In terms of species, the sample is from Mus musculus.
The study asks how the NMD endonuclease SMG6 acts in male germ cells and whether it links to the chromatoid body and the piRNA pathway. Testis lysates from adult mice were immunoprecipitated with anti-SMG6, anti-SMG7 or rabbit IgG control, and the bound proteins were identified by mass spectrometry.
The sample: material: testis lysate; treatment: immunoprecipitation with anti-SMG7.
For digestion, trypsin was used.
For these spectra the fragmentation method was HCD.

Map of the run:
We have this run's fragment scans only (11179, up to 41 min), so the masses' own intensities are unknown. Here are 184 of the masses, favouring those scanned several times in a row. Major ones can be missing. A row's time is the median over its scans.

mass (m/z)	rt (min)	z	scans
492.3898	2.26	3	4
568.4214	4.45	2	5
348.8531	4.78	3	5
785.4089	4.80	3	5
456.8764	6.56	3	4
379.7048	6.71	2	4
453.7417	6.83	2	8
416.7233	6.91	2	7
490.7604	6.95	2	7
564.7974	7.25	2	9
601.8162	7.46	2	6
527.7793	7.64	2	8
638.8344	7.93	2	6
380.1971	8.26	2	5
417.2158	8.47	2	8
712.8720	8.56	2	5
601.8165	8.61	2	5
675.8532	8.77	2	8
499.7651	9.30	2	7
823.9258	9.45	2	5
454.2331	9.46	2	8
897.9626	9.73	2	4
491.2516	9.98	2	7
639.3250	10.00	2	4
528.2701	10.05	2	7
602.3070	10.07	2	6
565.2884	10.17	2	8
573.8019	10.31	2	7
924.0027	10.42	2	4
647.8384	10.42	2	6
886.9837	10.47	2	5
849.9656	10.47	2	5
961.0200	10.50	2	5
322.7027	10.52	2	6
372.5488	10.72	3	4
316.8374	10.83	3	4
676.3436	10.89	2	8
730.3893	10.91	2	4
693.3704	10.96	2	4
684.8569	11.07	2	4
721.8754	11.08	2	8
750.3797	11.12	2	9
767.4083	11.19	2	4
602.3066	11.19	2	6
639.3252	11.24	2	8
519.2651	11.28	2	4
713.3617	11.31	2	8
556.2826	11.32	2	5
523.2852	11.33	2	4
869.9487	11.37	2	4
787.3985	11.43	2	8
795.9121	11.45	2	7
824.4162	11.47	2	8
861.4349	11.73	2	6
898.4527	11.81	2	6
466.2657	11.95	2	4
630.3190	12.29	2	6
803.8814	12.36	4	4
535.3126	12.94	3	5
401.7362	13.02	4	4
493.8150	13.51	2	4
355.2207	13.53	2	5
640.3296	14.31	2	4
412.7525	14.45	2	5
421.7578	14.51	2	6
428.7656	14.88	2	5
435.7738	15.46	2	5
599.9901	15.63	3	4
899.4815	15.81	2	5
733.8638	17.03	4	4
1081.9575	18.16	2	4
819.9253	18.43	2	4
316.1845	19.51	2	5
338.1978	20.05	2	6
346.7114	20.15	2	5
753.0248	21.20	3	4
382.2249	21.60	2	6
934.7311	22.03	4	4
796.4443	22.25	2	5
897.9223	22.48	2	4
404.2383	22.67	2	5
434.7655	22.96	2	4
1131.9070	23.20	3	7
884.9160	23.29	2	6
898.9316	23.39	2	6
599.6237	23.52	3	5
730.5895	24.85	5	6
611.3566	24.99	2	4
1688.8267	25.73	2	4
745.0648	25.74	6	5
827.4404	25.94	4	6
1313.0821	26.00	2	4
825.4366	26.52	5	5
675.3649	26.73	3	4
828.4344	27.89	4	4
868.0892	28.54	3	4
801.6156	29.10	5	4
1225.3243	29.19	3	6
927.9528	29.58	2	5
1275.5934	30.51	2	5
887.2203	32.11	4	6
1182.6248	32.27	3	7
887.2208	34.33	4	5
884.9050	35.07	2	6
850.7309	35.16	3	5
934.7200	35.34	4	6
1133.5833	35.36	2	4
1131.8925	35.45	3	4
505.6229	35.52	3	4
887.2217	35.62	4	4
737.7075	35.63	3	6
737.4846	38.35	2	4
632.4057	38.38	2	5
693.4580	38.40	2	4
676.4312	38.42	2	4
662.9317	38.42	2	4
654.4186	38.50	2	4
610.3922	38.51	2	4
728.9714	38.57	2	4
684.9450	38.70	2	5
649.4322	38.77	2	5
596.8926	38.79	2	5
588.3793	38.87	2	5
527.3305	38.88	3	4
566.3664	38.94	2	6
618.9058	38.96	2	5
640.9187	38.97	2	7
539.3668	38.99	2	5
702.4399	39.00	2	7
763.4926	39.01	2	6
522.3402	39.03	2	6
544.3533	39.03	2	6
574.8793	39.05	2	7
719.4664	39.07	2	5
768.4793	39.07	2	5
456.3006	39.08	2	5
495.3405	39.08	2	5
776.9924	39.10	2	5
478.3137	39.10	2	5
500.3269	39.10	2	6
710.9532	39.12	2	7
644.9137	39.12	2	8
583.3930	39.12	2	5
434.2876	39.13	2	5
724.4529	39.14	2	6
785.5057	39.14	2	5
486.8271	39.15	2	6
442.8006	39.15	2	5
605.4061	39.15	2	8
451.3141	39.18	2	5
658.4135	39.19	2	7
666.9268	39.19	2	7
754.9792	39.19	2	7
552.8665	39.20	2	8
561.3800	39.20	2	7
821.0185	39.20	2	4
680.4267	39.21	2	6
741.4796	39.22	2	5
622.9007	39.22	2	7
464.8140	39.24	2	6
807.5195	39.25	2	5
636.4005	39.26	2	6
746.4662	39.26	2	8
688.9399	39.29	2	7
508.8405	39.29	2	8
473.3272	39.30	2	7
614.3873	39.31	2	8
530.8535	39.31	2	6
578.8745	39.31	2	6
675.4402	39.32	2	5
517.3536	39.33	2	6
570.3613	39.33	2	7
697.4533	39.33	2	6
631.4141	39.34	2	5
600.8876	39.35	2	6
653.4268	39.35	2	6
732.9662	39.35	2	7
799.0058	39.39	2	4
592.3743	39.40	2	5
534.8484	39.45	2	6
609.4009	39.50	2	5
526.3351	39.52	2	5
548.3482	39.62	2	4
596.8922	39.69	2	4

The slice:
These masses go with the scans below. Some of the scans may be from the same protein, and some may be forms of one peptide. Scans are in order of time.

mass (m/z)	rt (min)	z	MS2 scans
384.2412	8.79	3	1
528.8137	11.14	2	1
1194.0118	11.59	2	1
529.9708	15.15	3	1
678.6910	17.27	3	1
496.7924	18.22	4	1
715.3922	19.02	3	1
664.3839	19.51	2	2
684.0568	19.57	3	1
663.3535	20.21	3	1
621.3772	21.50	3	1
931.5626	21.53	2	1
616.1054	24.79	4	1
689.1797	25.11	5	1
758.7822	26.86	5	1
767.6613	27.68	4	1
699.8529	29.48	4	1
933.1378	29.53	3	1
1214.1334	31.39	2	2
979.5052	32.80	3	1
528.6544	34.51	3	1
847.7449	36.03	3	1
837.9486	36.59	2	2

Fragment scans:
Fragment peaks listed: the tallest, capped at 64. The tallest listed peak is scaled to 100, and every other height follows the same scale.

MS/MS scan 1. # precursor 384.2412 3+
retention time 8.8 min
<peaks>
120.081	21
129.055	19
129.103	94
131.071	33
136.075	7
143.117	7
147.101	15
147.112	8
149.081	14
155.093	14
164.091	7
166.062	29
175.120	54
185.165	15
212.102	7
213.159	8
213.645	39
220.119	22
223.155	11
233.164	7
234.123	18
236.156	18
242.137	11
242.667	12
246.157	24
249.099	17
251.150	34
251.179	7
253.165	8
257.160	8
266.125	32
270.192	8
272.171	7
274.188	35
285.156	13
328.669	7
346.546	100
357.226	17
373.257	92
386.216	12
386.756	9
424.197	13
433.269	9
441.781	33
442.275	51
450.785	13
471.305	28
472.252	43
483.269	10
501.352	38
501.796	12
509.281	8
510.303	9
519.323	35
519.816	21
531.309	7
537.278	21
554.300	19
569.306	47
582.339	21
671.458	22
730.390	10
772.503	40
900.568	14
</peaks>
Suggested sequence: IHQTGLKVVR (confidence 99%)
Source protein: Regulator of nonsense transcripts 1 (Upf1, Q9EPU0)
Ion assignments: [(175.120, "y1"), (223.155, "a2"), (242.667, "y4-NH3^2+"), (251.150, "b2"), (251.179, "y4^2+"), (257.160, "y2-NH3"), (274.188, "y2"), (346.546, "y9^3+"), (373.257, "y3"), (386.756, "y7^2+"), (424.197, "internal HQTG"), (441.781, "y8-H2O^2+"), (442.275, "y8-NH3^2+"), (450.785, "y8^2+"), (501.352, "y4"), (509.281, "a5"), (537.278, "b5"), (671.458, "y6"), (772.503, "y7"), (900.568, "y8")]

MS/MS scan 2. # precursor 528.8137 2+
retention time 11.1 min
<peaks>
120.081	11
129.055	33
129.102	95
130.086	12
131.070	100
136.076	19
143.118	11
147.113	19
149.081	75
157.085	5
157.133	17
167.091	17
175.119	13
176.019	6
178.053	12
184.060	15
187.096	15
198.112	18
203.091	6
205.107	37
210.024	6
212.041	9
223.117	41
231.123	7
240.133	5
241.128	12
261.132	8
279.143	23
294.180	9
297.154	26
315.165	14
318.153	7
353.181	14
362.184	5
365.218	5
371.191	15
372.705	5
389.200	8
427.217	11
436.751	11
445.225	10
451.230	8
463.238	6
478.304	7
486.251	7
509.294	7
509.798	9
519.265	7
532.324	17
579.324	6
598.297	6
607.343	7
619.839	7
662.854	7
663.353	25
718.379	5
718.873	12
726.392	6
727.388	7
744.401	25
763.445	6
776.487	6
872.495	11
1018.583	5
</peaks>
Suggested sequence: ALKHELAFK (confidence 99%)
Source protein: Isoform 2 of Protein RUFY3 (Rufy3, Q9D394-2) (or a close relative)
Ion assignments: [(120.081, "imm F"), (129.102, "y1-H2O"), (130.086, "y1-NH3"), (147.113, "y1"), (157.133, "a2"), (294.180, "y2"), (365.218, "y3"), (372.705, "y6^2+"), (436.751, "y7^2+"), (478.304, "y4"), (579.324, "b5"), (607.343, "y5"), (726.392, "y6-H2O"), (744.401, "y6"), (763.445, "b7"), (872.495, "y7")]

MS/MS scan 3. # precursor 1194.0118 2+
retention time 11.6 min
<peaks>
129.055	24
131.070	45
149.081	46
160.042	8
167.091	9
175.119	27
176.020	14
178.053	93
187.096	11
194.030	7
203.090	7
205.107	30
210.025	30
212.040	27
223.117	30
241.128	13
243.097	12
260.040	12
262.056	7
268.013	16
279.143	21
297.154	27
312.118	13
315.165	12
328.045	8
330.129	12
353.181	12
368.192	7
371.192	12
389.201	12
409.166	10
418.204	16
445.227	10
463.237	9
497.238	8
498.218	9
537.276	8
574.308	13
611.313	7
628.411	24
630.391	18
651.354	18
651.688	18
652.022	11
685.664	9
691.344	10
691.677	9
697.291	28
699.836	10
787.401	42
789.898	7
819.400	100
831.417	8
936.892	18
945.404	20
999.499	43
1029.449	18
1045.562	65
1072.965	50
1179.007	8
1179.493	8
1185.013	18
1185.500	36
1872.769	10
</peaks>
Suggested sequence: (+42.01)-AESPAPGAAAESC(+57.02)GEEQERGGER (confidence 90%)
Source protein: Isoform 2 of Protein RUFY3 (Rufy3, Q9D394-2) (or a close relative)
Ion assignments: [(175.119, "y1"), (243.097, "b2"), (297.154, "internal APGA"), (312.118, "b3-H2O"), (330.129, "b3"), (353.181, "internal SPAP"), (368.192, "internal PGAAA"), (418.204, "y4"), (497.238, "internal PGAAAE"), (498.218, "b5"), (574.308, "y5"), (697.291, "y12^2+"), (936.892, "y18-NH3^2+"), (945.404, "y18^2+"), (1029.449, "y20^2+"), (1072.965, "y21^2+"), (1185.013, "parent-H2O^2+"), (1185.500, "parent-NH3^2+"), (1872.769, "y18-NH3")]

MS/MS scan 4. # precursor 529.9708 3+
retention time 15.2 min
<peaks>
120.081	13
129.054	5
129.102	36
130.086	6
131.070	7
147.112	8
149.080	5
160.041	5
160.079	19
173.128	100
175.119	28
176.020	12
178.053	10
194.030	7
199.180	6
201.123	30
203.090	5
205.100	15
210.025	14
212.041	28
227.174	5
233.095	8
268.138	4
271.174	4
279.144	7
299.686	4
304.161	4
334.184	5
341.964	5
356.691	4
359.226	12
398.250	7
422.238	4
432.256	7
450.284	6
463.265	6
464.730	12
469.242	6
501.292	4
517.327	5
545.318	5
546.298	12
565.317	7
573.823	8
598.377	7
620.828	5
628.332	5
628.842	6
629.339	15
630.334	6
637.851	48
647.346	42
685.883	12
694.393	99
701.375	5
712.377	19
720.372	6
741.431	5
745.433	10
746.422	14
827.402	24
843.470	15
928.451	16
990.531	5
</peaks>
Suggested sequence: SLIQRFPVTNKER (confidence 99%)
Source protein: 3'-5' RNA helicase YTHDC2 (Ythdc2, B2RR83)
Ion assignments: [(120.081, "imm F"), (173.128, "a2"), (175.119, "y1"), (199.180, "internal LI-CO"), (201.123, "b2"), (227.174, "internal LI"), (299.686, "b5^2+"), (304.161, "y2"), (398.250, "internal IQR"), (422.238, "y7^2+"), (432.256, "y3"), (463.265, "y11^3+"), (545.318, "internal IQRF"), (546.298, "y4"), (565.317, "y9-NH3^2+"), (573.823, "y9^2+"), (628.842, "y10-H2O^2+"), (629.339, "y5-H2O"), (637.851, "y10^2+"), (647.346, "y5"), (685.883, "y11-NH3^2+"), (694.393, "y11^2+"), (745.433, "b6"), (746.422, "y6"), (843.470, "y7"), (990.531, "y8")]
Likely interfering peptide: MTDFDRFK [z=2] - y1 147.112, b2 233.095, y3 450.284, y5 712.377, y6 827.402, y7 928.451

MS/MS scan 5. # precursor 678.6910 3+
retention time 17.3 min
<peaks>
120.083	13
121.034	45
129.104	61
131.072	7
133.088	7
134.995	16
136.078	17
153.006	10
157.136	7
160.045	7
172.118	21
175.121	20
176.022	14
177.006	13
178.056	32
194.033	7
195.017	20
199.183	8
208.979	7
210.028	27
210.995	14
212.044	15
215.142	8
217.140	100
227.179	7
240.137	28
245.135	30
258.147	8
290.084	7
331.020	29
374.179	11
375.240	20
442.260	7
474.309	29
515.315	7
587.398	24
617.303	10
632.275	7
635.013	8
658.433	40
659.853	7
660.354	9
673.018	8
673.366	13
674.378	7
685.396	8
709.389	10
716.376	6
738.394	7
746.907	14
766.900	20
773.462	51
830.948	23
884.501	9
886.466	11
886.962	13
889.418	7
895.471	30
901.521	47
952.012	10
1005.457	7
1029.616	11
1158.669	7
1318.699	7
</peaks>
Suggested sequence: MLEKDVC(+57.02)EKQDALVSLR (confidence 90%)
Source protein: Isoform 2 of Protein RUFY3 (Rufy3, Q9D394-2) (or a close relative)
Ion assignments: [(175.121, "y1"), (217.140, "a2"), (240.137, "internal EK-H2O"), (245.135, "b2"), (258.147, "internal EK"), (290.084, "internal C(+57.02)E"), (374.179, "b3"), (375.240, "y3"), (442.260, "y8-H2O^2+"), (474.309, "y4"), (515.315, "y9^2+"), (587.398, "y5"), (617.303, "b5"), (635.013, "y16^3+"), (658.433, "y6"), (659.853, "y11^2+"), (660.354, "y11^2+ isotope"), (673.018, "parent-NH3^3+"), (709.389, "y12^2+"), (716.376, "b6"), (766.900, "y13^2+"), (773.462, "y7"), (830.948, "y14^2+"), (884.501, "y8-NH3"), (886.466, "y15-H2O^2+"), (886.962, "y15-NH3^2+"), (895.471, "y15^2+"), (901.521, "y8"), (952.012, "y16^2+"), (1005.457, "b8"), (1029.616, "y9"), (1158.669, "y10"), (1318.699, "y11")]

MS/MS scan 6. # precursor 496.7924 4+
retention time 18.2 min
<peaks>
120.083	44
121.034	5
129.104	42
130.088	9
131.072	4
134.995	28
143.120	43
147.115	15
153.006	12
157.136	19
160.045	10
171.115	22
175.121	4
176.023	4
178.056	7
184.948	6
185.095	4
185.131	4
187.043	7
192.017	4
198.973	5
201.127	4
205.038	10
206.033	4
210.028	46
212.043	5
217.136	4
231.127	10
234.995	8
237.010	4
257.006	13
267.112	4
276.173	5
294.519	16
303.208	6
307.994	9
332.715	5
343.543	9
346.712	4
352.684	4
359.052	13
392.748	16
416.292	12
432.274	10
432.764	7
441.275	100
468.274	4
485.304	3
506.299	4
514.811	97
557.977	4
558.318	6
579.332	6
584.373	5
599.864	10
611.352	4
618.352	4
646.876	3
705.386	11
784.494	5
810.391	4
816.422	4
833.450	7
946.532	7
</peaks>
Suggested sequence: ALKHELAFKLQSSDLGVK (confidence 90%)
Source protein: Isoform 2 of Protein RUFY3 (Rufy3, Q9D394-2) (or a close relative)
Ion assignments: [(120.083, "imm F"), (129.104, "y1-H2O"), (130.088, "y1-NH3"), (147.115, "y1"), (157.136, "a2"), (185.131, "b2"), (217.136, "b4-NH3^2+"), (303.208, "y3"), (346.712, "b6^2+"), (416.292, "y4"), (432.274, "b4-H2O"), (557.977, "y15^3+"), (579.332, "b5"), (611.352, "y11^2+"), (618.352, "y6"), (646.876, "y12^2+"), (705.386, "y7"), (816.422, "y8-NH3"), (833.450, "y8"), (946.532, "y9")]

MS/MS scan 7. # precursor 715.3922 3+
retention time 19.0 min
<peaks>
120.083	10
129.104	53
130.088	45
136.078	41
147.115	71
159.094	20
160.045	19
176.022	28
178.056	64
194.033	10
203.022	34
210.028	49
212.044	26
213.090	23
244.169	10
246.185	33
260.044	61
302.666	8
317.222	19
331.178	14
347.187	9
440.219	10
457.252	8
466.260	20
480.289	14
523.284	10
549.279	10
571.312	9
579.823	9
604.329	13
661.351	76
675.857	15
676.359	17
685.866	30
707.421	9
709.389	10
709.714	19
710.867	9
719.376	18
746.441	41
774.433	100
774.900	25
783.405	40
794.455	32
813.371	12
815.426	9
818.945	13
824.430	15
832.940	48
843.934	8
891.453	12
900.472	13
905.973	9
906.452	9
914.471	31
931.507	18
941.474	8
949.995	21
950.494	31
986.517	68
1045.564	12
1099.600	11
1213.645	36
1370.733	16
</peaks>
Suggested sequence: RFTAQGLPDLNHSQVYAVK (confidence 90%)
Source protein: Regulator of nonsense transcripts 1 (Upf1, Q9EPU0)
Ion assignments: [(120.083, "imm F"), (129.104, "y1-H2O"), (130.088, "y1-NH3"), (136.078, "imm Y"), (147.115, "y1"), (213.090, "internal PD"), (246.185, "y2"), (302.666, "b5^2+"), (317.222, "y3"), (331.178, "b6^2+"), (440.219, "internal PDLN"), (457.252, "y8-H2O^2+"), (466.260, "y8^2+"), (480.289, "y4"), (523.284, "y9^2+"), (571.312, "y10-NH3^2+"), (579.823, "y10^2+"), (604.329, "b5"), (661.351, "b6"), (675.857, "b12^2+"), (676.359, "b12^2+ isotope"), (685.866, "y12^2+"), (707.421, "y6"), (709.389, "parent-H2O^3+"), (709.714, "parent-NH3^3+"), (710.867, "b13-NH3^2+"), (719.376, "b13^2+"), (746.441, "a7"), (774.433, "b7"), (774.900, "b14-NH3^2+"), (783.405, "b14^2+"), (794.455, "y7"), (824.430, "b15-NH3^2+"), (832.940, "b15^2+"), (914.471, "b16^2+"), (931.507, "y8"), (941.474, "b17-NH3^2+"), (949.995, "b17^2+"), (950.494, "b17^2+ isotope"), (986.517, "b9"), (1045.564, "y9"), (1099.600, "b10"), (1213.645, "b11"), (1370.733, "y12")]

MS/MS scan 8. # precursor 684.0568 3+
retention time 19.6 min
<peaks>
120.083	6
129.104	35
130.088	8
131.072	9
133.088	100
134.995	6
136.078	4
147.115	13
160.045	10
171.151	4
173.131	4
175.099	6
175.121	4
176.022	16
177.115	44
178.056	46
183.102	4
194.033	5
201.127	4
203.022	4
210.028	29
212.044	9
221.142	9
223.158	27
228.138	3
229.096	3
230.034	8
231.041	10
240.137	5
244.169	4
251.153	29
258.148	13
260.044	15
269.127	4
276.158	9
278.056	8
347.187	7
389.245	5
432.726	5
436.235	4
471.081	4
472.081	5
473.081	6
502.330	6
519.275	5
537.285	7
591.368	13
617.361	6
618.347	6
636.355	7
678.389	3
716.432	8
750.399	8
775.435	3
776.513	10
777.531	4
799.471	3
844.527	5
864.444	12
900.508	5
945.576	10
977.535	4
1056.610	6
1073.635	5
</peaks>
Suggested sequence: HLNATVNNLQTKVDLLEK (confidence 90%)
Source protein: Isoform 2 of Protein RUFY3 (Rufy3, Q9D394-2) (or a close relative)
Ion assignments: [(129.104, "y1-H2O"), (130.088, "y1-NH3"), (147.115, "y1"), (183.102, "b3^2+"), (223.158, "a2"), (251.153, "b2"), (258.148, "y2-H2O"), (276.158, "y2"), (347.187, "b3-H2O"), (389.245, "y3"), (432.726, "b8^2+"), (436.235, "b4"), (502.330, "y4"), (519.275, "b5-H2O"), (537.285, "b5"), (617.361, "y5"), (618.347, "b6-H2O"), (636.355, "b6"), (716.432, "y6"), (750.399, "b7"), (844.527, "y7"), (864.444, "b8"), (900.508, "y16^2+"), (945.576, "y8"), (977.535, "b9"), (1056.610, "y9-NH3"), (1073.635, "y9")]

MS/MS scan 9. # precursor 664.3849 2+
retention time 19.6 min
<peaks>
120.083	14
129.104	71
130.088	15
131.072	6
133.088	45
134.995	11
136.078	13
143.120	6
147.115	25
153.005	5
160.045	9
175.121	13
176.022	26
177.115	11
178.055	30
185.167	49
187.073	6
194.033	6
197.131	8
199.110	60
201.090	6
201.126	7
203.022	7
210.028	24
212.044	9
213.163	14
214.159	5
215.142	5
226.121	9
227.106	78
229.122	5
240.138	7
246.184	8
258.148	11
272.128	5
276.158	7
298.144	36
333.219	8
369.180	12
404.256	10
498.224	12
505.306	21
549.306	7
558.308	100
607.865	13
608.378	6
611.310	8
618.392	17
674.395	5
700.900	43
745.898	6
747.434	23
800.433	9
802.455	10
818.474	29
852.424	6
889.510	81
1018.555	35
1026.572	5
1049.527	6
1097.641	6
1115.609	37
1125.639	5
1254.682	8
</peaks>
Suggested sequence: LVPEAAEITASVK (confidence 90%)
Source protein: Isoform 2 of Protein RUFY3 (Rufy3, Q9D394-2) (or a close relative)
Ion assignments: [(129.104, "y1-H2O"), (130.088, "y1-NH3"), (147.115, "y1"), (185.167, "a2"), (213.163, "b2"), (240.138, "internal ASV-H2O"), (246.184, "y2"), (258.148, "internal ASV"), (272.128, "internal EAA"), (298.144, "internal PEA"), (333.219, "y3"), (369.180, "internal PEAA"), (404.256, "y4"), (498.224, "internal PEAAE"), (505.306, "y5"), (549.306, "y11-H2O^2+"), (558.308, "y11^2+"), (611.310, "internal PEAAEI"), (618.392, "y6"), (747.434, "y7"), (818.474, "y8"), (889.510, "y9"), (1018.555, "y10"), (1115.609, "y11")]

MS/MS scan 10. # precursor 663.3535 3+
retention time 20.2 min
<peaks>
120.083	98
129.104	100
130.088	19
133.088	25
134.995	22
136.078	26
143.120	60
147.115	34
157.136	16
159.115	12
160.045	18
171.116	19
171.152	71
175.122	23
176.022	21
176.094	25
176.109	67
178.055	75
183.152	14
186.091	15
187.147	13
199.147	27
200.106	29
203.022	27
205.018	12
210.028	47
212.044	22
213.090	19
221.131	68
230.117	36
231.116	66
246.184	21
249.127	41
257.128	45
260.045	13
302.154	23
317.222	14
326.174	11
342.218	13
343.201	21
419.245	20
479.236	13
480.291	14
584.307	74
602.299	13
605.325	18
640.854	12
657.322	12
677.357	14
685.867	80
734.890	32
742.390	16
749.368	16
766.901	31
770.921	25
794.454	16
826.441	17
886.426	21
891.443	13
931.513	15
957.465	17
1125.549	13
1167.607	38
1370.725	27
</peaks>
Against scan 7, this peptide measures about 156.12 Da lighter. Recurring here: scan 7's y1, y2, y3, y4, y7, y8, y12 and y12^2+.
Suggested sequence: FTAQGLPDLNHSQVYAVK (confidence 90%)
Source protein: Regulator of nonsense transcripts 1 (Upf1, Q9EPU0)
Ion assignments: [(120.083, "imm F"), (129.104, "y1-H2O"), (130.088, "y1-NH3"), (136.078, "imm Y"), (147.115, "y1"), (159.115, "y3^2+"), (221.131, "a2"), (231.116, "b2-H2O"), (246.184, "y2"), (249.127, "b2"), (257.128, "internal AQG"), (302.154, "b3-H2O"), (317.222, "y3"), (326.174, "internal LPD"), (480.291, "y4"), (677.357, "y12-NH3^2+"), (685.867, "y12^2+"), (770.921, "y14^2+"), (794.454, "y7"), (826.441, "y15-NH3^2+"), (931.513, "y8"), (1370.725, "y12")]

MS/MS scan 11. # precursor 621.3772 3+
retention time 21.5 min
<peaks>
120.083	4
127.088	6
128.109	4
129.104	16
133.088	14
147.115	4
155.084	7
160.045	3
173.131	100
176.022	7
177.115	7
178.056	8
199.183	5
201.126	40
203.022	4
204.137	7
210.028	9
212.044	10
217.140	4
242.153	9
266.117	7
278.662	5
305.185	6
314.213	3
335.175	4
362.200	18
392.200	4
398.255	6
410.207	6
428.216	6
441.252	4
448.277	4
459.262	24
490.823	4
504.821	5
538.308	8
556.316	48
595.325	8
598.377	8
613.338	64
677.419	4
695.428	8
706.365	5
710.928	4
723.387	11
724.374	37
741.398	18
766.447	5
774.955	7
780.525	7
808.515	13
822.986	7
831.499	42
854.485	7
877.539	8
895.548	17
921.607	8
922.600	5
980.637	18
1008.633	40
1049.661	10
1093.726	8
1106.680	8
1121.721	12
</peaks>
Suggested sequence: TVLQRPLSLIQGPPGTGK (confidence 90%)
Source protein: Regulator of nonsense transcripts 1 (Upf1, Q9EPU0)
Ion assignments: [(127.088, "internal GP-CO"), (129.104, "y1-H2O"), (147.115, "y1"), (155.084, "internal GP"), (173.131, "a2"), (201.126, "b2"), (204.137, "y2"), (242.153, "internal LQ"), (278.662, "y6^2+"), (305.185, "y3"), (314.213, "b3"), (362.200, "y8-H2O^2+"), (398.255, "internal LQR"), (410.207, "internal PPGTG"), (441.252, "y5-H2O"), (448.277, "b8^2+"), (459.262, "y5"), (504.821, "b9^2+"), (538.308, "y6-H2O"), (556.316, "y6"), (595.325, "y7-H2O"), (598.377, "b5"), (613.338, "y7"), (677.419, "b6-H2O"), (695.428, "b6"), (710.928, "y14^2+"), (723.387, "y8-H2O"), (724.374, "y8-NH3"), (741.398, "y8"), (766.447, "y15-NH3^2+"), (774.955, "y15^2+"), (780.525, "a7"), (808.515, "b7"), (822.986, "y16-NH3^2+"), (831.499, "y16^2+"), (854.485, "y9"), (877.539, "b8-H2O"), (895.548, "b8"), (980.637, "a9"), (1008.633, "b9"), (1093.726, "a10"), (1121.721, "b10")]

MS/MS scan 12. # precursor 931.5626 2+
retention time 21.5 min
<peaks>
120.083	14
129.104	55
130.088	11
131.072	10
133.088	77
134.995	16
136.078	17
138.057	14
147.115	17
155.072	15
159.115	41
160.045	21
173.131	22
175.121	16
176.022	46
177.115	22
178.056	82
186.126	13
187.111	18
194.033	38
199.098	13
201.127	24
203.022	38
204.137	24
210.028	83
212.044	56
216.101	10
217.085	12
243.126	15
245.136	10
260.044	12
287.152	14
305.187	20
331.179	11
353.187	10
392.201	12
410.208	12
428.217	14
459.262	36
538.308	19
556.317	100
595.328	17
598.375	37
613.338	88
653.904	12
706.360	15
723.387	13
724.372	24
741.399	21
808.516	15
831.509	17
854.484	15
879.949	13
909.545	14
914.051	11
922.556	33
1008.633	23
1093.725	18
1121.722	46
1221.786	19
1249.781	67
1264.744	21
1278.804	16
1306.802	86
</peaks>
The same neutral mass as scan 11, at another charge and at about the same time. Shared peaks include that scan's y1, y2, y3, y5, y6, y7, y8 and y9.
Suggested sequence: TVLQRPLSLIQGPPGTGK (confidence 90%)
Source protein: Regulator of nonsense transcripts 1 (Upf1, Q9EPU0)
Ion assignments: [(129.104, "y1-H2O"), (130.088, "y1-NH3"), (147.115, "y1"), (173.131, "a2"), (186.126, "y2-H2O"), (187.111, "y2-NH3"), (201.127, "b2"), (204.137, "y2"), (216.101, "internal GTG"), (305.187, "y3"), (353.187, "internal PPGT"), (410.208, "internal PPGTG"), (459.262, "y5"), (538.308, "y6-H2O"), (556.317, "y6"), (595.328, "y7-H2O"), (598.375, "b5"), (613.338, "y7"), (653.904, "b12^2+"), (723.387, "y8-H2O"), (724.372, "y8-NH3"), (741.399, "y8"), (808.516, "b7"), (854.484, "y9"), (922.556, "parent-H2O^2+"), (1008.633, "b9"), (1093.725, "a10"), (1121.722, "b10"), (1221.786, "a11"), (1249.781, "b11"), (1264.744, "y13"), (1278.804, "a12"), (1306.802, "b12")]

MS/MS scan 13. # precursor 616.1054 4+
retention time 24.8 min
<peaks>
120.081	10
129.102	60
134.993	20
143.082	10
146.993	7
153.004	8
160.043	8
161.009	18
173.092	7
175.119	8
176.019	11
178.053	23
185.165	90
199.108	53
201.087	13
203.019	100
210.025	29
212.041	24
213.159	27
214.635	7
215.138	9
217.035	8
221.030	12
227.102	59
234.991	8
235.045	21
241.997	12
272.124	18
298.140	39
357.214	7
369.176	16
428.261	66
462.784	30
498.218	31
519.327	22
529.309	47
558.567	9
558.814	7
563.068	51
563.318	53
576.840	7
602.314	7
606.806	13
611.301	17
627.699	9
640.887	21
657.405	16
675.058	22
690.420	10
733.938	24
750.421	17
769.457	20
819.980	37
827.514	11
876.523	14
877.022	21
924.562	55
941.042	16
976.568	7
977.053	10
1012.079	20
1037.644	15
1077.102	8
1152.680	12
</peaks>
Suggested sequence: LVPEAAEITASVKDLPGLKTPVGR (confidence 99%)
Source protein: Isoform 2 of Protein RUFY3 (Rufy3, Q9D394-2) (or a close relative)
Ion assignments: [(143.082, "internal AA"), (173.092, "internal TA"), (175.119, "y1"), (185.165, "a2"), (199.108, "internal TP"), (201.087, "internal EA"), (213.159, "b2"), (214.635, "y4^2+"), (215.138, "internal IT"), (227.102, "internal PE"), (272.124, "internal EAA"), (298.140, "internal PEA"), (357.214, "internal KDL"), (369.176, "internal PEAA"), (428.261, "y4"), (462.784, "y9^2+"), (498.218, "internal PEAAE"), (519.327, "y10^2+"), (529.309, "y5"), (563.068, "y22^4+"), (563.318, "b6-H2O"), (576.840, "y11^2+"), (611.301, "internal PEAAEI"), (627.699, "y18^3+"), (640.887, "y12^2+"), (657.405, "y6"), (675.058, "y20^3+"), (690.420, "y13^2+"), (733.938, "y14^2+"), (750.421, "y22^3+"), (769.457, "y15^2+"), (819.980, "y16^2+"), (827.514, "y8"), (876.523, "y17^2+"), (877.022, "y17^2+ isotope"), (924.562, "y9"), (941.042, "y18^2+"), (976.568, "y19^2+"), (1012.079, "y20^2+"), (1037.644, "y10"), (1152.680, "y11")]

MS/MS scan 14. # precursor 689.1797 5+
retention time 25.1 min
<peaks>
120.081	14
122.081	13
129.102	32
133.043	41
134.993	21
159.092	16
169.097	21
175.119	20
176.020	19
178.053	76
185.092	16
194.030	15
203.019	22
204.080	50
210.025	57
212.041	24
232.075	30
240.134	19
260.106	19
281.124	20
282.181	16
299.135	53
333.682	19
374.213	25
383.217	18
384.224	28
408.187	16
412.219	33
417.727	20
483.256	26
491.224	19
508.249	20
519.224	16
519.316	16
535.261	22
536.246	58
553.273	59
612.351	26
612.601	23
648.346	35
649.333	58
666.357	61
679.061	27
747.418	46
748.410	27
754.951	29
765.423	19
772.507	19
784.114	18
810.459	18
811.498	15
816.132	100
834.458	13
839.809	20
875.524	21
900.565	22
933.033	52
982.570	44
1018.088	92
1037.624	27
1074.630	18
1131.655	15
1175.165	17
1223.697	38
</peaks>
Compared with scan 1, the neutral mass is about 2291.16 Da heavier. Shared peaks include that scan's y1, y7 and y8.
Suggested sequence: QGNGPVLVC(+57.02)APSNIAVDQLTEKIHQTGLKVVR (confidence 99%)
Source protein: Regulator of nonsense transcripts 1 (Upf1, Q9EPU0)
Ion assignments: [(133.043, "imm C(cam)"), (169.097, "internal AP"), (175.119, "y1"), (185.092, "internal PS"), (204.080, "internal C(+57.02)A-CO"), (232.075, "internal C(+57.02)A"), (260.106, "internal VC(+57.02)"), (281.124, "internal PSN-H2O"), (299.135, "internal PSN"), (412.219, "internal PSNI"), (483.256, "internal PSNIA"), (519.316, "y9^2+"), (535.261, "b6-H2O"), (536.246, "b6-NH3"), (553.273, "b6"), (648.346, "b7-H2O"), (649.333, "b7-NH3"), (666.357, "b7"), (679.061, "y18^3+"), (747.418, "b8-H2O"), (754.951, "y13^2+"), (765.423, "b8"), (772.507, "y7"), (811.498, "y14^2+"), (816.132, "y22^3+"), (839.809, "y23^3+"), (875.524, "y15^2+"), (900.565, "y8"), (933.033, "y16^2+"), (982.570, "y17^2+"), (1018.088, "y18^2+"), (1037.624, "y9"), (1074.630, "y19^2+"), (1131.655, "y20^2+"), (1175.165, "y21^2+"), (1223.697, "y22^2+")]

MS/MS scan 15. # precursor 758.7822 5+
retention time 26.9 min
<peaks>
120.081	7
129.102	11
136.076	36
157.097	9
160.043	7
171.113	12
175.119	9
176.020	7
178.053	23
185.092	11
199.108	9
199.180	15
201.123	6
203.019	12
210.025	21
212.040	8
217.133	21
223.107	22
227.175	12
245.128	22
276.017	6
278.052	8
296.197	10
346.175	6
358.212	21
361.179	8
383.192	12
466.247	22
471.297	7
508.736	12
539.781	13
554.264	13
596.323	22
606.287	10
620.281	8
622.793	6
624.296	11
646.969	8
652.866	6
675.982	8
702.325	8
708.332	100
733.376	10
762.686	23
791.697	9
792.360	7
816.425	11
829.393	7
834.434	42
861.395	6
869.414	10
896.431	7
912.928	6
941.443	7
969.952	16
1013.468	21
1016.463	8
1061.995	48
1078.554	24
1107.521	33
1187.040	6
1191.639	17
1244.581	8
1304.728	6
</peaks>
Suggested sequence: TPPSPGSPLPFLLLSYPSGGSGGGGKHHPNYLMANER (confidence 95%)
Source protein: Isoform 2 of Protein RUFY3 (Rufy3, Q9D394-2) (or a close relative)
Ion assignments: [(120.081, "imm F"), (136.076, "imm Y"), (157.097, "internal PS-CO"), (171.113, "a2"), (175.119, "y1"), (185.092, "internal PS"), (199.108, "b2"), (199.180, "internal LL-CO"), (201.123, "internal LS"), (217.133, "internal PF-CO"), (227.175, "internal LL"), (245.128, "internal PF"), (358.212, "internal LPF"), (383.192, "b4"), (471.297, "internal LPFL"), (554.264, "y9^2+"), (606.287, "b7-H2O"), (620.281, "y5"), (622.793, "y10^2+"), (624.296, "b7"), (646.969, "y19^3+"), (675.982, "y20^3+"), (708.332, "y21^3+"), (762.686, "y22^3+"), (791.697, "y23^3+"), (816.425, "b9-H2O"), (829.393, "y24^3+"), (834.434, "b9"), (869.414, "y16^2+"), (896.431, "y7"), (912.928, "y17^2+"), (941.443, "y18^2+"), (969.952, "y19^2+"), (1013.468, "y20^2+"), (1061.995, "y21^2+"), (1078.554, "b11"), (1107.521, "y9"), (1187.040, "y23^2+"), (1191.639, "b12"), (1244.581, "y10"), (1304.728, "b13")]

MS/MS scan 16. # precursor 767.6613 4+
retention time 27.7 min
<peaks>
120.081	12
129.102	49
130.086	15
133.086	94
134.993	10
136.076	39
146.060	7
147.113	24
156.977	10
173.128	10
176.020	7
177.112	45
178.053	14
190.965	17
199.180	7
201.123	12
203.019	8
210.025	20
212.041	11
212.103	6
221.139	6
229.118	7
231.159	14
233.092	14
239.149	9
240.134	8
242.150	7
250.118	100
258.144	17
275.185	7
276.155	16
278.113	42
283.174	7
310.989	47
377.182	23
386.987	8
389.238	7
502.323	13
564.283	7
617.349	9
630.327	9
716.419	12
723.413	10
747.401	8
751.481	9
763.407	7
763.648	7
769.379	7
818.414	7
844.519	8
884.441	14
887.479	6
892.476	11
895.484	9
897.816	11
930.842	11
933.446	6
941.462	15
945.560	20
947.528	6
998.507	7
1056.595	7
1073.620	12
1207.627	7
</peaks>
Compared with scan 8, this peptide measures about 1017.47 Da heavier. The peaks in common include scan 8's y2, y3, y4, y5, y6, y7, y8 and y9. Moved by the same mass, divided by the ion's charge: scan 8's b8^2+ to 941.462 (b16^2+ here).
Suggested sequence: NYVEELNRHLNATVNNLQTKVDLLEK (confidence 99%)
Source protein: Isoform 2 of Protein RUFY3 (Rufy3, Q9D394-2) (or a close relative)
Ion assignments: [(129.102, "y1-H2O"), (130.086, "y1-NH3"), (136.076, "imm Y"), (147.113, "y1"), (173.128, "internal TV-CO"), (201.123, "internal TV"), (229.118, "internal VE"), (242.150, "internal LQ"), (250.118, "a2"), (258.144, "y2-H2O"), (276.155, "y2"), (278.113, "b2"), (377.182, "b3"), (389.238, "y3"), (502.323, "y4"), (617.349, "y5"), (716.419, "y6"), (763.407, "parent-NH3^4+"), (769.379, "b13-NH3^2+"), (818.414, "b14-H2O^2+"), (844.519, "y7"), (884.441, "b15^2+"), (897.816, "y23^3+"), (930.842, "y24^3+"), (941.462, "b16^2+"), (945.560, "y8"), (1056.595, "y9-NH3"), (1073.620, "y9")]

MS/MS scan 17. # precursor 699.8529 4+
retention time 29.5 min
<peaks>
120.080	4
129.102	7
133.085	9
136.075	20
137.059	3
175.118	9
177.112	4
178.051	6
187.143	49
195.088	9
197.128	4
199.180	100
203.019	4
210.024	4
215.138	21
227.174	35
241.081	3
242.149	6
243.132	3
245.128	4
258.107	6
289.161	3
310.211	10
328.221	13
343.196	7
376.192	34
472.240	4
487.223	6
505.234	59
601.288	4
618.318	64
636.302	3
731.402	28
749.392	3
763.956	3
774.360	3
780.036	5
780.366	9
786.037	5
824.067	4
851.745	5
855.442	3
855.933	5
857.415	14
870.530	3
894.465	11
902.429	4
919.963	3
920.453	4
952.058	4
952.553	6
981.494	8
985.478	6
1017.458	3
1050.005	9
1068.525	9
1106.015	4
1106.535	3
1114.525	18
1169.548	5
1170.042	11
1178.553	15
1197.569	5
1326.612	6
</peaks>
Suggested sequence: IITLQEEMERVKEESSYLLESNR (confidence 99%)
Source protein: Isoform 2 of Protein RUFY3 (Rufy3, Q9D394-2) (or a close relative)
Ion assignments: [(136.075, "imm Y"), (175.118, "y1"), (187.143, "internal IT-CO"), (197.128, "internal IT-H2O"), (199.180, "a2"), (215.138, "internal IT"), (227.174, "b2"), (242.149, "internal LQ"), (243.132, "internal LE"), (258.107, "internal QE"), (289.161, "y2"), (310.211, "b3-H2O"), (328.221, "b3"), (343.196, "internal TLQ"), (376.192, "y3"), (472.240, "internal TLQE"), (487.223, "y4-H2O"), (505.234, "y4"), (601.288, "y5-NH3"), (618.318, "y5"), (731.402, "y6"), (786.037, "y19^3+"), (855.442, "y14^2+"), (855.933, "b14-H2O^2+"), (857.415, "y21^3+"), (894.465, "y7"), (919.963, "y15^2+"), (981.494, "y8"), (985.478, "y16^2+"), (1050.005, "y17^2+"), (1068.525, "y9"), (1106.015, "y18-NH3^2+"), (1114.525, "y18^2+"), (1169.548, "y19-H2O^2+"), (1170.042, "y19-NH3^2+"), (1178.553, "y19^2+"), (1197.569, "y10"), (1326.612, "y11")]

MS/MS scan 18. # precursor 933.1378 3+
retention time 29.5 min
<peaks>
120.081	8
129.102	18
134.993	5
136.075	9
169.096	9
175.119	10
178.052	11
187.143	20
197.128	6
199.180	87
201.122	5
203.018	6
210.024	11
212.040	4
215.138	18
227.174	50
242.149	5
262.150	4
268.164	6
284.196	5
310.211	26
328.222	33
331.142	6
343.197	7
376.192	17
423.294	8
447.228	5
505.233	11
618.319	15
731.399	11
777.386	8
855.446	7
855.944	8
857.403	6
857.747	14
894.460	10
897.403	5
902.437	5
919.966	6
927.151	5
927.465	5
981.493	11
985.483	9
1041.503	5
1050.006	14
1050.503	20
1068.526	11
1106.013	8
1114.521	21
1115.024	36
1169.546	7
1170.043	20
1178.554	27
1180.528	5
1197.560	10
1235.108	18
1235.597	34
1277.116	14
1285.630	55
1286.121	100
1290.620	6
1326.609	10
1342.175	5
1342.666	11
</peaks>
Suggested sequence: IITLQEEMERVKEESSYLLESNR via the M+1 peak (confidence 90%)
Source protein: Isoform 2 of Protein RUFY3 (Rufy3, Q9D394-2) (or a close relative)
Ion assignments: [(136.075, "imm Y"), (175.119, "y1"), (187.143, "internal IT-CO"), (197.128, "internal IT-H2O"), (199.180, "a2"), (215.138, "internal IT"), (227.174, "b2"), (242.149, "internal LQ"), (310.211, "b3-H2O"), (328.222, "b3"), (343.197, "internal TLQ"), (376.192, "y3"), (423.294, "b4-H2O"), (505.233, "y4"), (618.319, "y5"), (731.399, "y6"), (777.386, "y13^2+"), (855.446, "y14^2+"), (855.944, "b14-H2O^2+"), (894.460, "y7"), (919.966, "y15^2+"), (981.493, "y8"), (985.483, "y16^2+"), (1041.503, "y17-NH3^2+"), (1050.006, "y17^2+"), (1050.503, "y9-H2O"), (1068.526, "y9"), (1106.013, "y18-NH3^2+"), (1114.521, "y18^2+"), (1115.024, "y18^2+ isotope"), (1169.546, "y19-H2O^2+"), (1170.043, "y19-NH3^2+"), (1178.554, "y19^2+"), (1180.528, "y10-NH3"), (1197.560, "y10"), (1235.108, "y20^2+"), (1277.116, "y21-NH3^2+"), (1285.630, "y21^2+"), (1286.121, "y21^2+ isotope"), (1326.609, "y11"), (1342.175, "y22^2+"), (1342.666, "y22^2+ isotope")]

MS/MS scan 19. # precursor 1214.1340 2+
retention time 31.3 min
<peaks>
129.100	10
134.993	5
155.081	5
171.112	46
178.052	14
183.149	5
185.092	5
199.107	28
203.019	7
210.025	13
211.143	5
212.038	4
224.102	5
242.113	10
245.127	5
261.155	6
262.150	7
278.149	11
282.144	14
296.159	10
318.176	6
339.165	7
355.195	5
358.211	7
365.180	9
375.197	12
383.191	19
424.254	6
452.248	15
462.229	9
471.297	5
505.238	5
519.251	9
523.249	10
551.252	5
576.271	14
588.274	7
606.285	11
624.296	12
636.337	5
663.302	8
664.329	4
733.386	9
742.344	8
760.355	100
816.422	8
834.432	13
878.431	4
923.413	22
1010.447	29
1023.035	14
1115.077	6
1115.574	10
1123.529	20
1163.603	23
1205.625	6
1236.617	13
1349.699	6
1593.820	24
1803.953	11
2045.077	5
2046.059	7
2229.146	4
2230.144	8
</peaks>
Against scan 15, the neutral mass is about 1362.62 Da lighter. The peaks in common include that scan's b2, b4, b7 and b9.
Suggested sequence: TPPSPGSPLPFLLLSYPSGGSGGGGK (confidence 99%)
Source protein: Isoform 2 of Protein RUFY3 (Rufy3, Q9D394-2) (or a close relative)
Ion assignments: [(129.100, "y1-H2O"), (155.081, "internal PG"), (171.112, "a2"), (183.149, "internal PL-CO"), (185.092, "internal PS"), (199.107, "b2"), (211.143, "internal PL"), (224.102, "internal SPG-H2O"), (242.113, "internal SPG"), (245.127, "internal PF"), (261.155, "y3"), (278.149, "b3-H2O"), (282.144, "internal PPS"), (296.159, "b3"), (318.176, "y4"), (339.165, "internal PSPG"), (355.195, "a4"), (358.211, "internal LPF"), (365.180, "b4-H2O"), (375.197, "y5"), (383.191, "b4"), (452.248, "internal PGSPL"), (462.229, "y6"), (471.297, "internal LPFL"), (519.251, "y7"), (523.249, "internal PPSPGS"), (576.271, "y8"), (606.285, "b7-H2O"), (624.296, "b7"), (663.302, "y9"), (742.344, "y10-H2O"), (760.355, "y10"), (816.422, "b9-H2O"), (834.432, "b9"), (923.413, "y11"), (1010.447, "y12"), (1023.035, "y22^2+"), (1115.077, "y24^2+"), (1115.574, "y24^2+ isotope"), (1123.529, "y13"), (1163.603, "y25^2+"), (1236.617, "y14"), (1349.699, "y15"), (1593.820, "y17"), (1803.953, "y19"), (2045.077, "y22"), (2229.146, "y24"), (2230.144, "y24 isotope")]

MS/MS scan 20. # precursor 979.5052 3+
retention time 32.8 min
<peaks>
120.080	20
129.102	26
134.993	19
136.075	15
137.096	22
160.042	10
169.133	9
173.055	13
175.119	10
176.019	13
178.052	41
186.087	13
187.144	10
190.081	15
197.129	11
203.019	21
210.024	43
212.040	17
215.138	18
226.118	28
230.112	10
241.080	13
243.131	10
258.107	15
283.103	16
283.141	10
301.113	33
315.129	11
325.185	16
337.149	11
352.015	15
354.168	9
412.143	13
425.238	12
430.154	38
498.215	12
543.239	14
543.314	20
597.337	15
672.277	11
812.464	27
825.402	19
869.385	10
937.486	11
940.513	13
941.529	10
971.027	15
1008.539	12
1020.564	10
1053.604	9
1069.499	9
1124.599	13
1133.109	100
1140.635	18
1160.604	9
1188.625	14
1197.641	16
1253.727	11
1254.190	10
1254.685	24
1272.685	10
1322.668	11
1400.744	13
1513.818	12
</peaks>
Suggested sequence: DGQELEPQVGEQLLQLW(+31.99)ERLPLGEK (confidence 85%)
Source protein: 3'-5' RNA helicase YTHDC2 (Ythdc2, B2RR83)
Ion assignments: [(129.102, "y1-H2O"), (173.055, "b2"), (283.103, "b3-H2O"), (301.113, "b3"), (315.129, "internal GQE"), (325.185, "internal PQV"), (412.143, "b4-H2O"), (430.154, "b4"), (543.239, "b5"), (543.314, "y5"), (672.277, "b6"), (941.529, "y8"), (971.027, "y16^2+"), (1020.564, "y17^2+"), (1124.599, "y19-NH3^2+"), (1133.109, "y19^2+"), (1188.625, "y20-H2O^2+"), (1197.641, "y20^2+"), (1254.190, "y21^2+"), (1254.685, "y10-H2O"), (1272.685, "y10"), (1322.668, "b23-NH3^2+"), (1400.744, "y11"), (1513.818, "y12")]

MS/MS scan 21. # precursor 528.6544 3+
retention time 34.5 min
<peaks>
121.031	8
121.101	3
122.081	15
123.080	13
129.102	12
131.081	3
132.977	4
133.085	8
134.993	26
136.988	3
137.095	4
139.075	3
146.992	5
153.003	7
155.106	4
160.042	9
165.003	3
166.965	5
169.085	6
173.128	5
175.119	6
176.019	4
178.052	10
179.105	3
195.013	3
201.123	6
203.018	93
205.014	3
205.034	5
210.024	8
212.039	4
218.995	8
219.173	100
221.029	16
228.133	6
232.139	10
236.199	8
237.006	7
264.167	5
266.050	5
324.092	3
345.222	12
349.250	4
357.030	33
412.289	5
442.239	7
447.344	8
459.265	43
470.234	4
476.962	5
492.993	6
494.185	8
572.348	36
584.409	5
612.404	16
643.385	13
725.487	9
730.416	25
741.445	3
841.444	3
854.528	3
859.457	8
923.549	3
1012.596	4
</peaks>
Suggested sequence: LSIKGLIESALNLGR (confidence 99%)
Source protein: Isoform 2 of Protein RUFY3 (Rufy3, Q9D394-2) (or a close relative)
Ion assignments: [(173.128, "a2"), (175.119, "y1"), (201.123, "b2"), (232.139, "y2"), (345.222, "y3"), (412.289, "internal IKGL"), (442.239, "y4-NH3"), (459.265, "y4"), (572.348, "y5"), (584.409, "a6"), (612.404, "b6"), (643.385, "y6"), (725.487, "b7"), (730.416, "y7"), (841.444, "y8-H2O"), (854.528, "b8"), (859.457, "y8"), (923.549, "b9-H2O"), (1012.596, "b10")]

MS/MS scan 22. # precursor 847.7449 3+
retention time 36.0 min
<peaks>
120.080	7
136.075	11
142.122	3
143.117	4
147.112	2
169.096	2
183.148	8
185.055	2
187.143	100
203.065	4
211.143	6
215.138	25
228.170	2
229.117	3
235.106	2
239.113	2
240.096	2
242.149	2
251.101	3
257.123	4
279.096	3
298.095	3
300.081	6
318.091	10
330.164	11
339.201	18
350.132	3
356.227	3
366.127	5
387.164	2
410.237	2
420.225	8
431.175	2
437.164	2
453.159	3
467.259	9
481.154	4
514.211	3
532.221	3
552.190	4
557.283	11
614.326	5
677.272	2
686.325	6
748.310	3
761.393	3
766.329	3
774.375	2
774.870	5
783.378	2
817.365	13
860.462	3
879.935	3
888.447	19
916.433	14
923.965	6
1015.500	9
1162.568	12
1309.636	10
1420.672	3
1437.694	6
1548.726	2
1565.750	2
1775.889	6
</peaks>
Suggested sequence: TLDSDYAPLQQFFVVMEHC(+57.02)LK (confidence 99%)
Source protein: Isoform 2 of Protein RUFY3 (Rufy3, Q9D394-2) (or a close relative)
Ion assignments: [(120.080, "imm F"), (136.075, "imm Y"), (147.112, "y1"), (169.096, "internal AP"), (183.148, "internal PL-CO"), (185.055, "internal DS-H2O"), (187.143, "a2"), (203.065, "internal DS"), (211.143, "internal PL"), (215.138, "b2"), (229.117, "internal LD"), (235.106, "internal YA"), (242.149, "internal LQ"), (251.101, "internal DY-CO"), (257.123, "internal QQ"), (279.096, "internal DY"), (298.095, "internal HC(+57.02)"), (300.081, "internal DSD-H2O"), (318.091, "internal DSD"), (330.164, "b3"), (339.201, "internal PLQ"), (350.132, "internal DYA"), (366.127, "internal SDY"), (410.237, "internal APLQ"), (420.225, "y3"), (431.175, "internal LDSD"), (437.164, "internal SDYA"), (467.259, "internal PLQQ"), (481.154, "internal DSDY"), (514.211, "b5-H2O"), (532.221, "b5"), (557.283, "y4"), (614.326, "internal PLQQF"), (677.272, "b6-H2O"), (686.325, "y5"), (748.310, "b7-H2O"), (761.393, "internal PLQQFF"), (774.375, "y12-H2O^2+"), (774.870, "y12-NH3^2+"), (783.378, "y12^2+"), (817.365, "y6"), (879.935, "y14-NH3^2+"), (888.447, "y14^2+"), (916.433, "y7"), (923.965, "y15^2+"), (1015.500, "y8"), (1162.568, "y9"), (1309.636, "y10"), (1420.672, "y11-NH3"), (1437.694, "y11"), (1548.726, "y12-NH3"), (1565.750, "y12"), (1775.889, "y14")]

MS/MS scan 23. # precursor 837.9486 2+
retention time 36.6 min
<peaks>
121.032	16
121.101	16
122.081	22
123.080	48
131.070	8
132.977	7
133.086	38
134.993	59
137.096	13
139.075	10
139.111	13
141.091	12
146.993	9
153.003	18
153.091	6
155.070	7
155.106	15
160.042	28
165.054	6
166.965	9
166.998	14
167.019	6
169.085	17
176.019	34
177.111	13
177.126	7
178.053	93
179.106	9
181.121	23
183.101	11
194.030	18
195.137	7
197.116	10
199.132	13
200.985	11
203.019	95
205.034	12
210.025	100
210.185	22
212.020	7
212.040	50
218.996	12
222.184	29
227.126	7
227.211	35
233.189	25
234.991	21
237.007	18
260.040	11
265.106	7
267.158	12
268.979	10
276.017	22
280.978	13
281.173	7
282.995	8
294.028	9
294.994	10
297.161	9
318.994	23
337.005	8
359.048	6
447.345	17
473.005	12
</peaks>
Suggested sequence: unassigned

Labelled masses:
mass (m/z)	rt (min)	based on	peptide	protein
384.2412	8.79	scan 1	IHQTGLKVVR	Upf1
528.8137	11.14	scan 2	ALKHELAFK	Rufy3 (or a close relative)
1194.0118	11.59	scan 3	(+42.01)-AESPAPGAAAESC(+57.02)GEEQERGGER	Rufy3 (or a close relative)
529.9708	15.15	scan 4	SLIQRFPVTNKER	Ythdc2
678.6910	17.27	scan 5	MLEKDVC(+57.02)EKQDALVSLR	Rufy3 (or a close relative)
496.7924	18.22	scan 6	ALKHELAFKLQSSDLGVK	Rufy3 (or a close relative)
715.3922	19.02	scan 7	RFTAQGLPDLNHSQVYAVK	Upf1
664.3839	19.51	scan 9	LVPEAAEITASVK	Rufy3 (or a close relative)
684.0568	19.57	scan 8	HLNATVNNLQTKVDLLEK	Rufy3 (or a close relative)
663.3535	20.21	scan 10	FTAQGLPDLNHSQVYAVK	Upf1
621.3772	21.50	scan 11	TVLQRPLSLIQGPPGTGK	Upf1
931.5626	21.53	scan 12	TVLQRPLSLIQGPPGTGK	Upf1
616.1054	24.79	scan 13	LVPEAAEITASVKDLPGLKTPVGR	Rufy3 (or a close relative)
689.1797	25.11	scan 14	QGNGPVLVC(+57.02)APSNIAVDQLTEKIHQTGLKVVR	Upf1
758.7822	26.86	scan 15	TPPSPGSPLPFLLLSYPSGGSGGGGKHHPNYLMANER	Rufy3 (or a close relative)
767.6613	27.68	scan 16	NYVEELNRHLNATVNNLQTKVDLLEK	Rufy3 (or a close relative)
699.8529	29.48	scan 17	IITLQEEMERVKEESSYLLESNR	Rufy3 (or a close relative)
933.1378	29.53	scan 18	IITLQEEMERVKEESSYLLESNR via the M+1 peak	Rufy3 (or a close relative)
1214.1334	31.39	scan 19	TPPSPGSPLPFLLLSYPSGGSGGGGK	Rufy3 (or a close relative)
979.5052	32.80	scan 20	DGQELEPQVGEQLLQLW(+31.99)ERLPLGEK	Ythdc2
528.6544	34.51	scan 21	LSIKGLIESALNLGR	Rufy3 (or a close relative)
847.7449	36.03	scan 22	TLDSDYAPLQQFFVVMEHC(+57.02)LK	Rufy3 (or a close relative)
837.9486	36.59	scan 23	no label	-

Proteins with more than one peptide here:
- Scans 1, 7, 10, 11, 12 and 14: 5 peptides of Regulator of nonsense transcripts 1 (Upf1, Q9EPU0). These scans cover residues 468-504 and 518-549 of its 1124 residues.
- Scans 2, 3, 5, 6, 8, 9, 13, 15, 16, 17, 18, 19, 21 and 22: 13 peptides of Isoform 2 of Protein RUFY3 (Rufy3, Q9D394-2). These scans cover residues 2-24, 83-119, 128-163, 189-212, 315-340, 356-378, 429-445 and 453-470 of its 665 residues. Each could also come from a close relative.
- Scans 4 and 20: 2 peptides of 3'-5' RNA helicase YTHDC2 (Ythdc2, B2RR83). These scans cover residues 144-156 and 1417-1441 of its 1445 residues.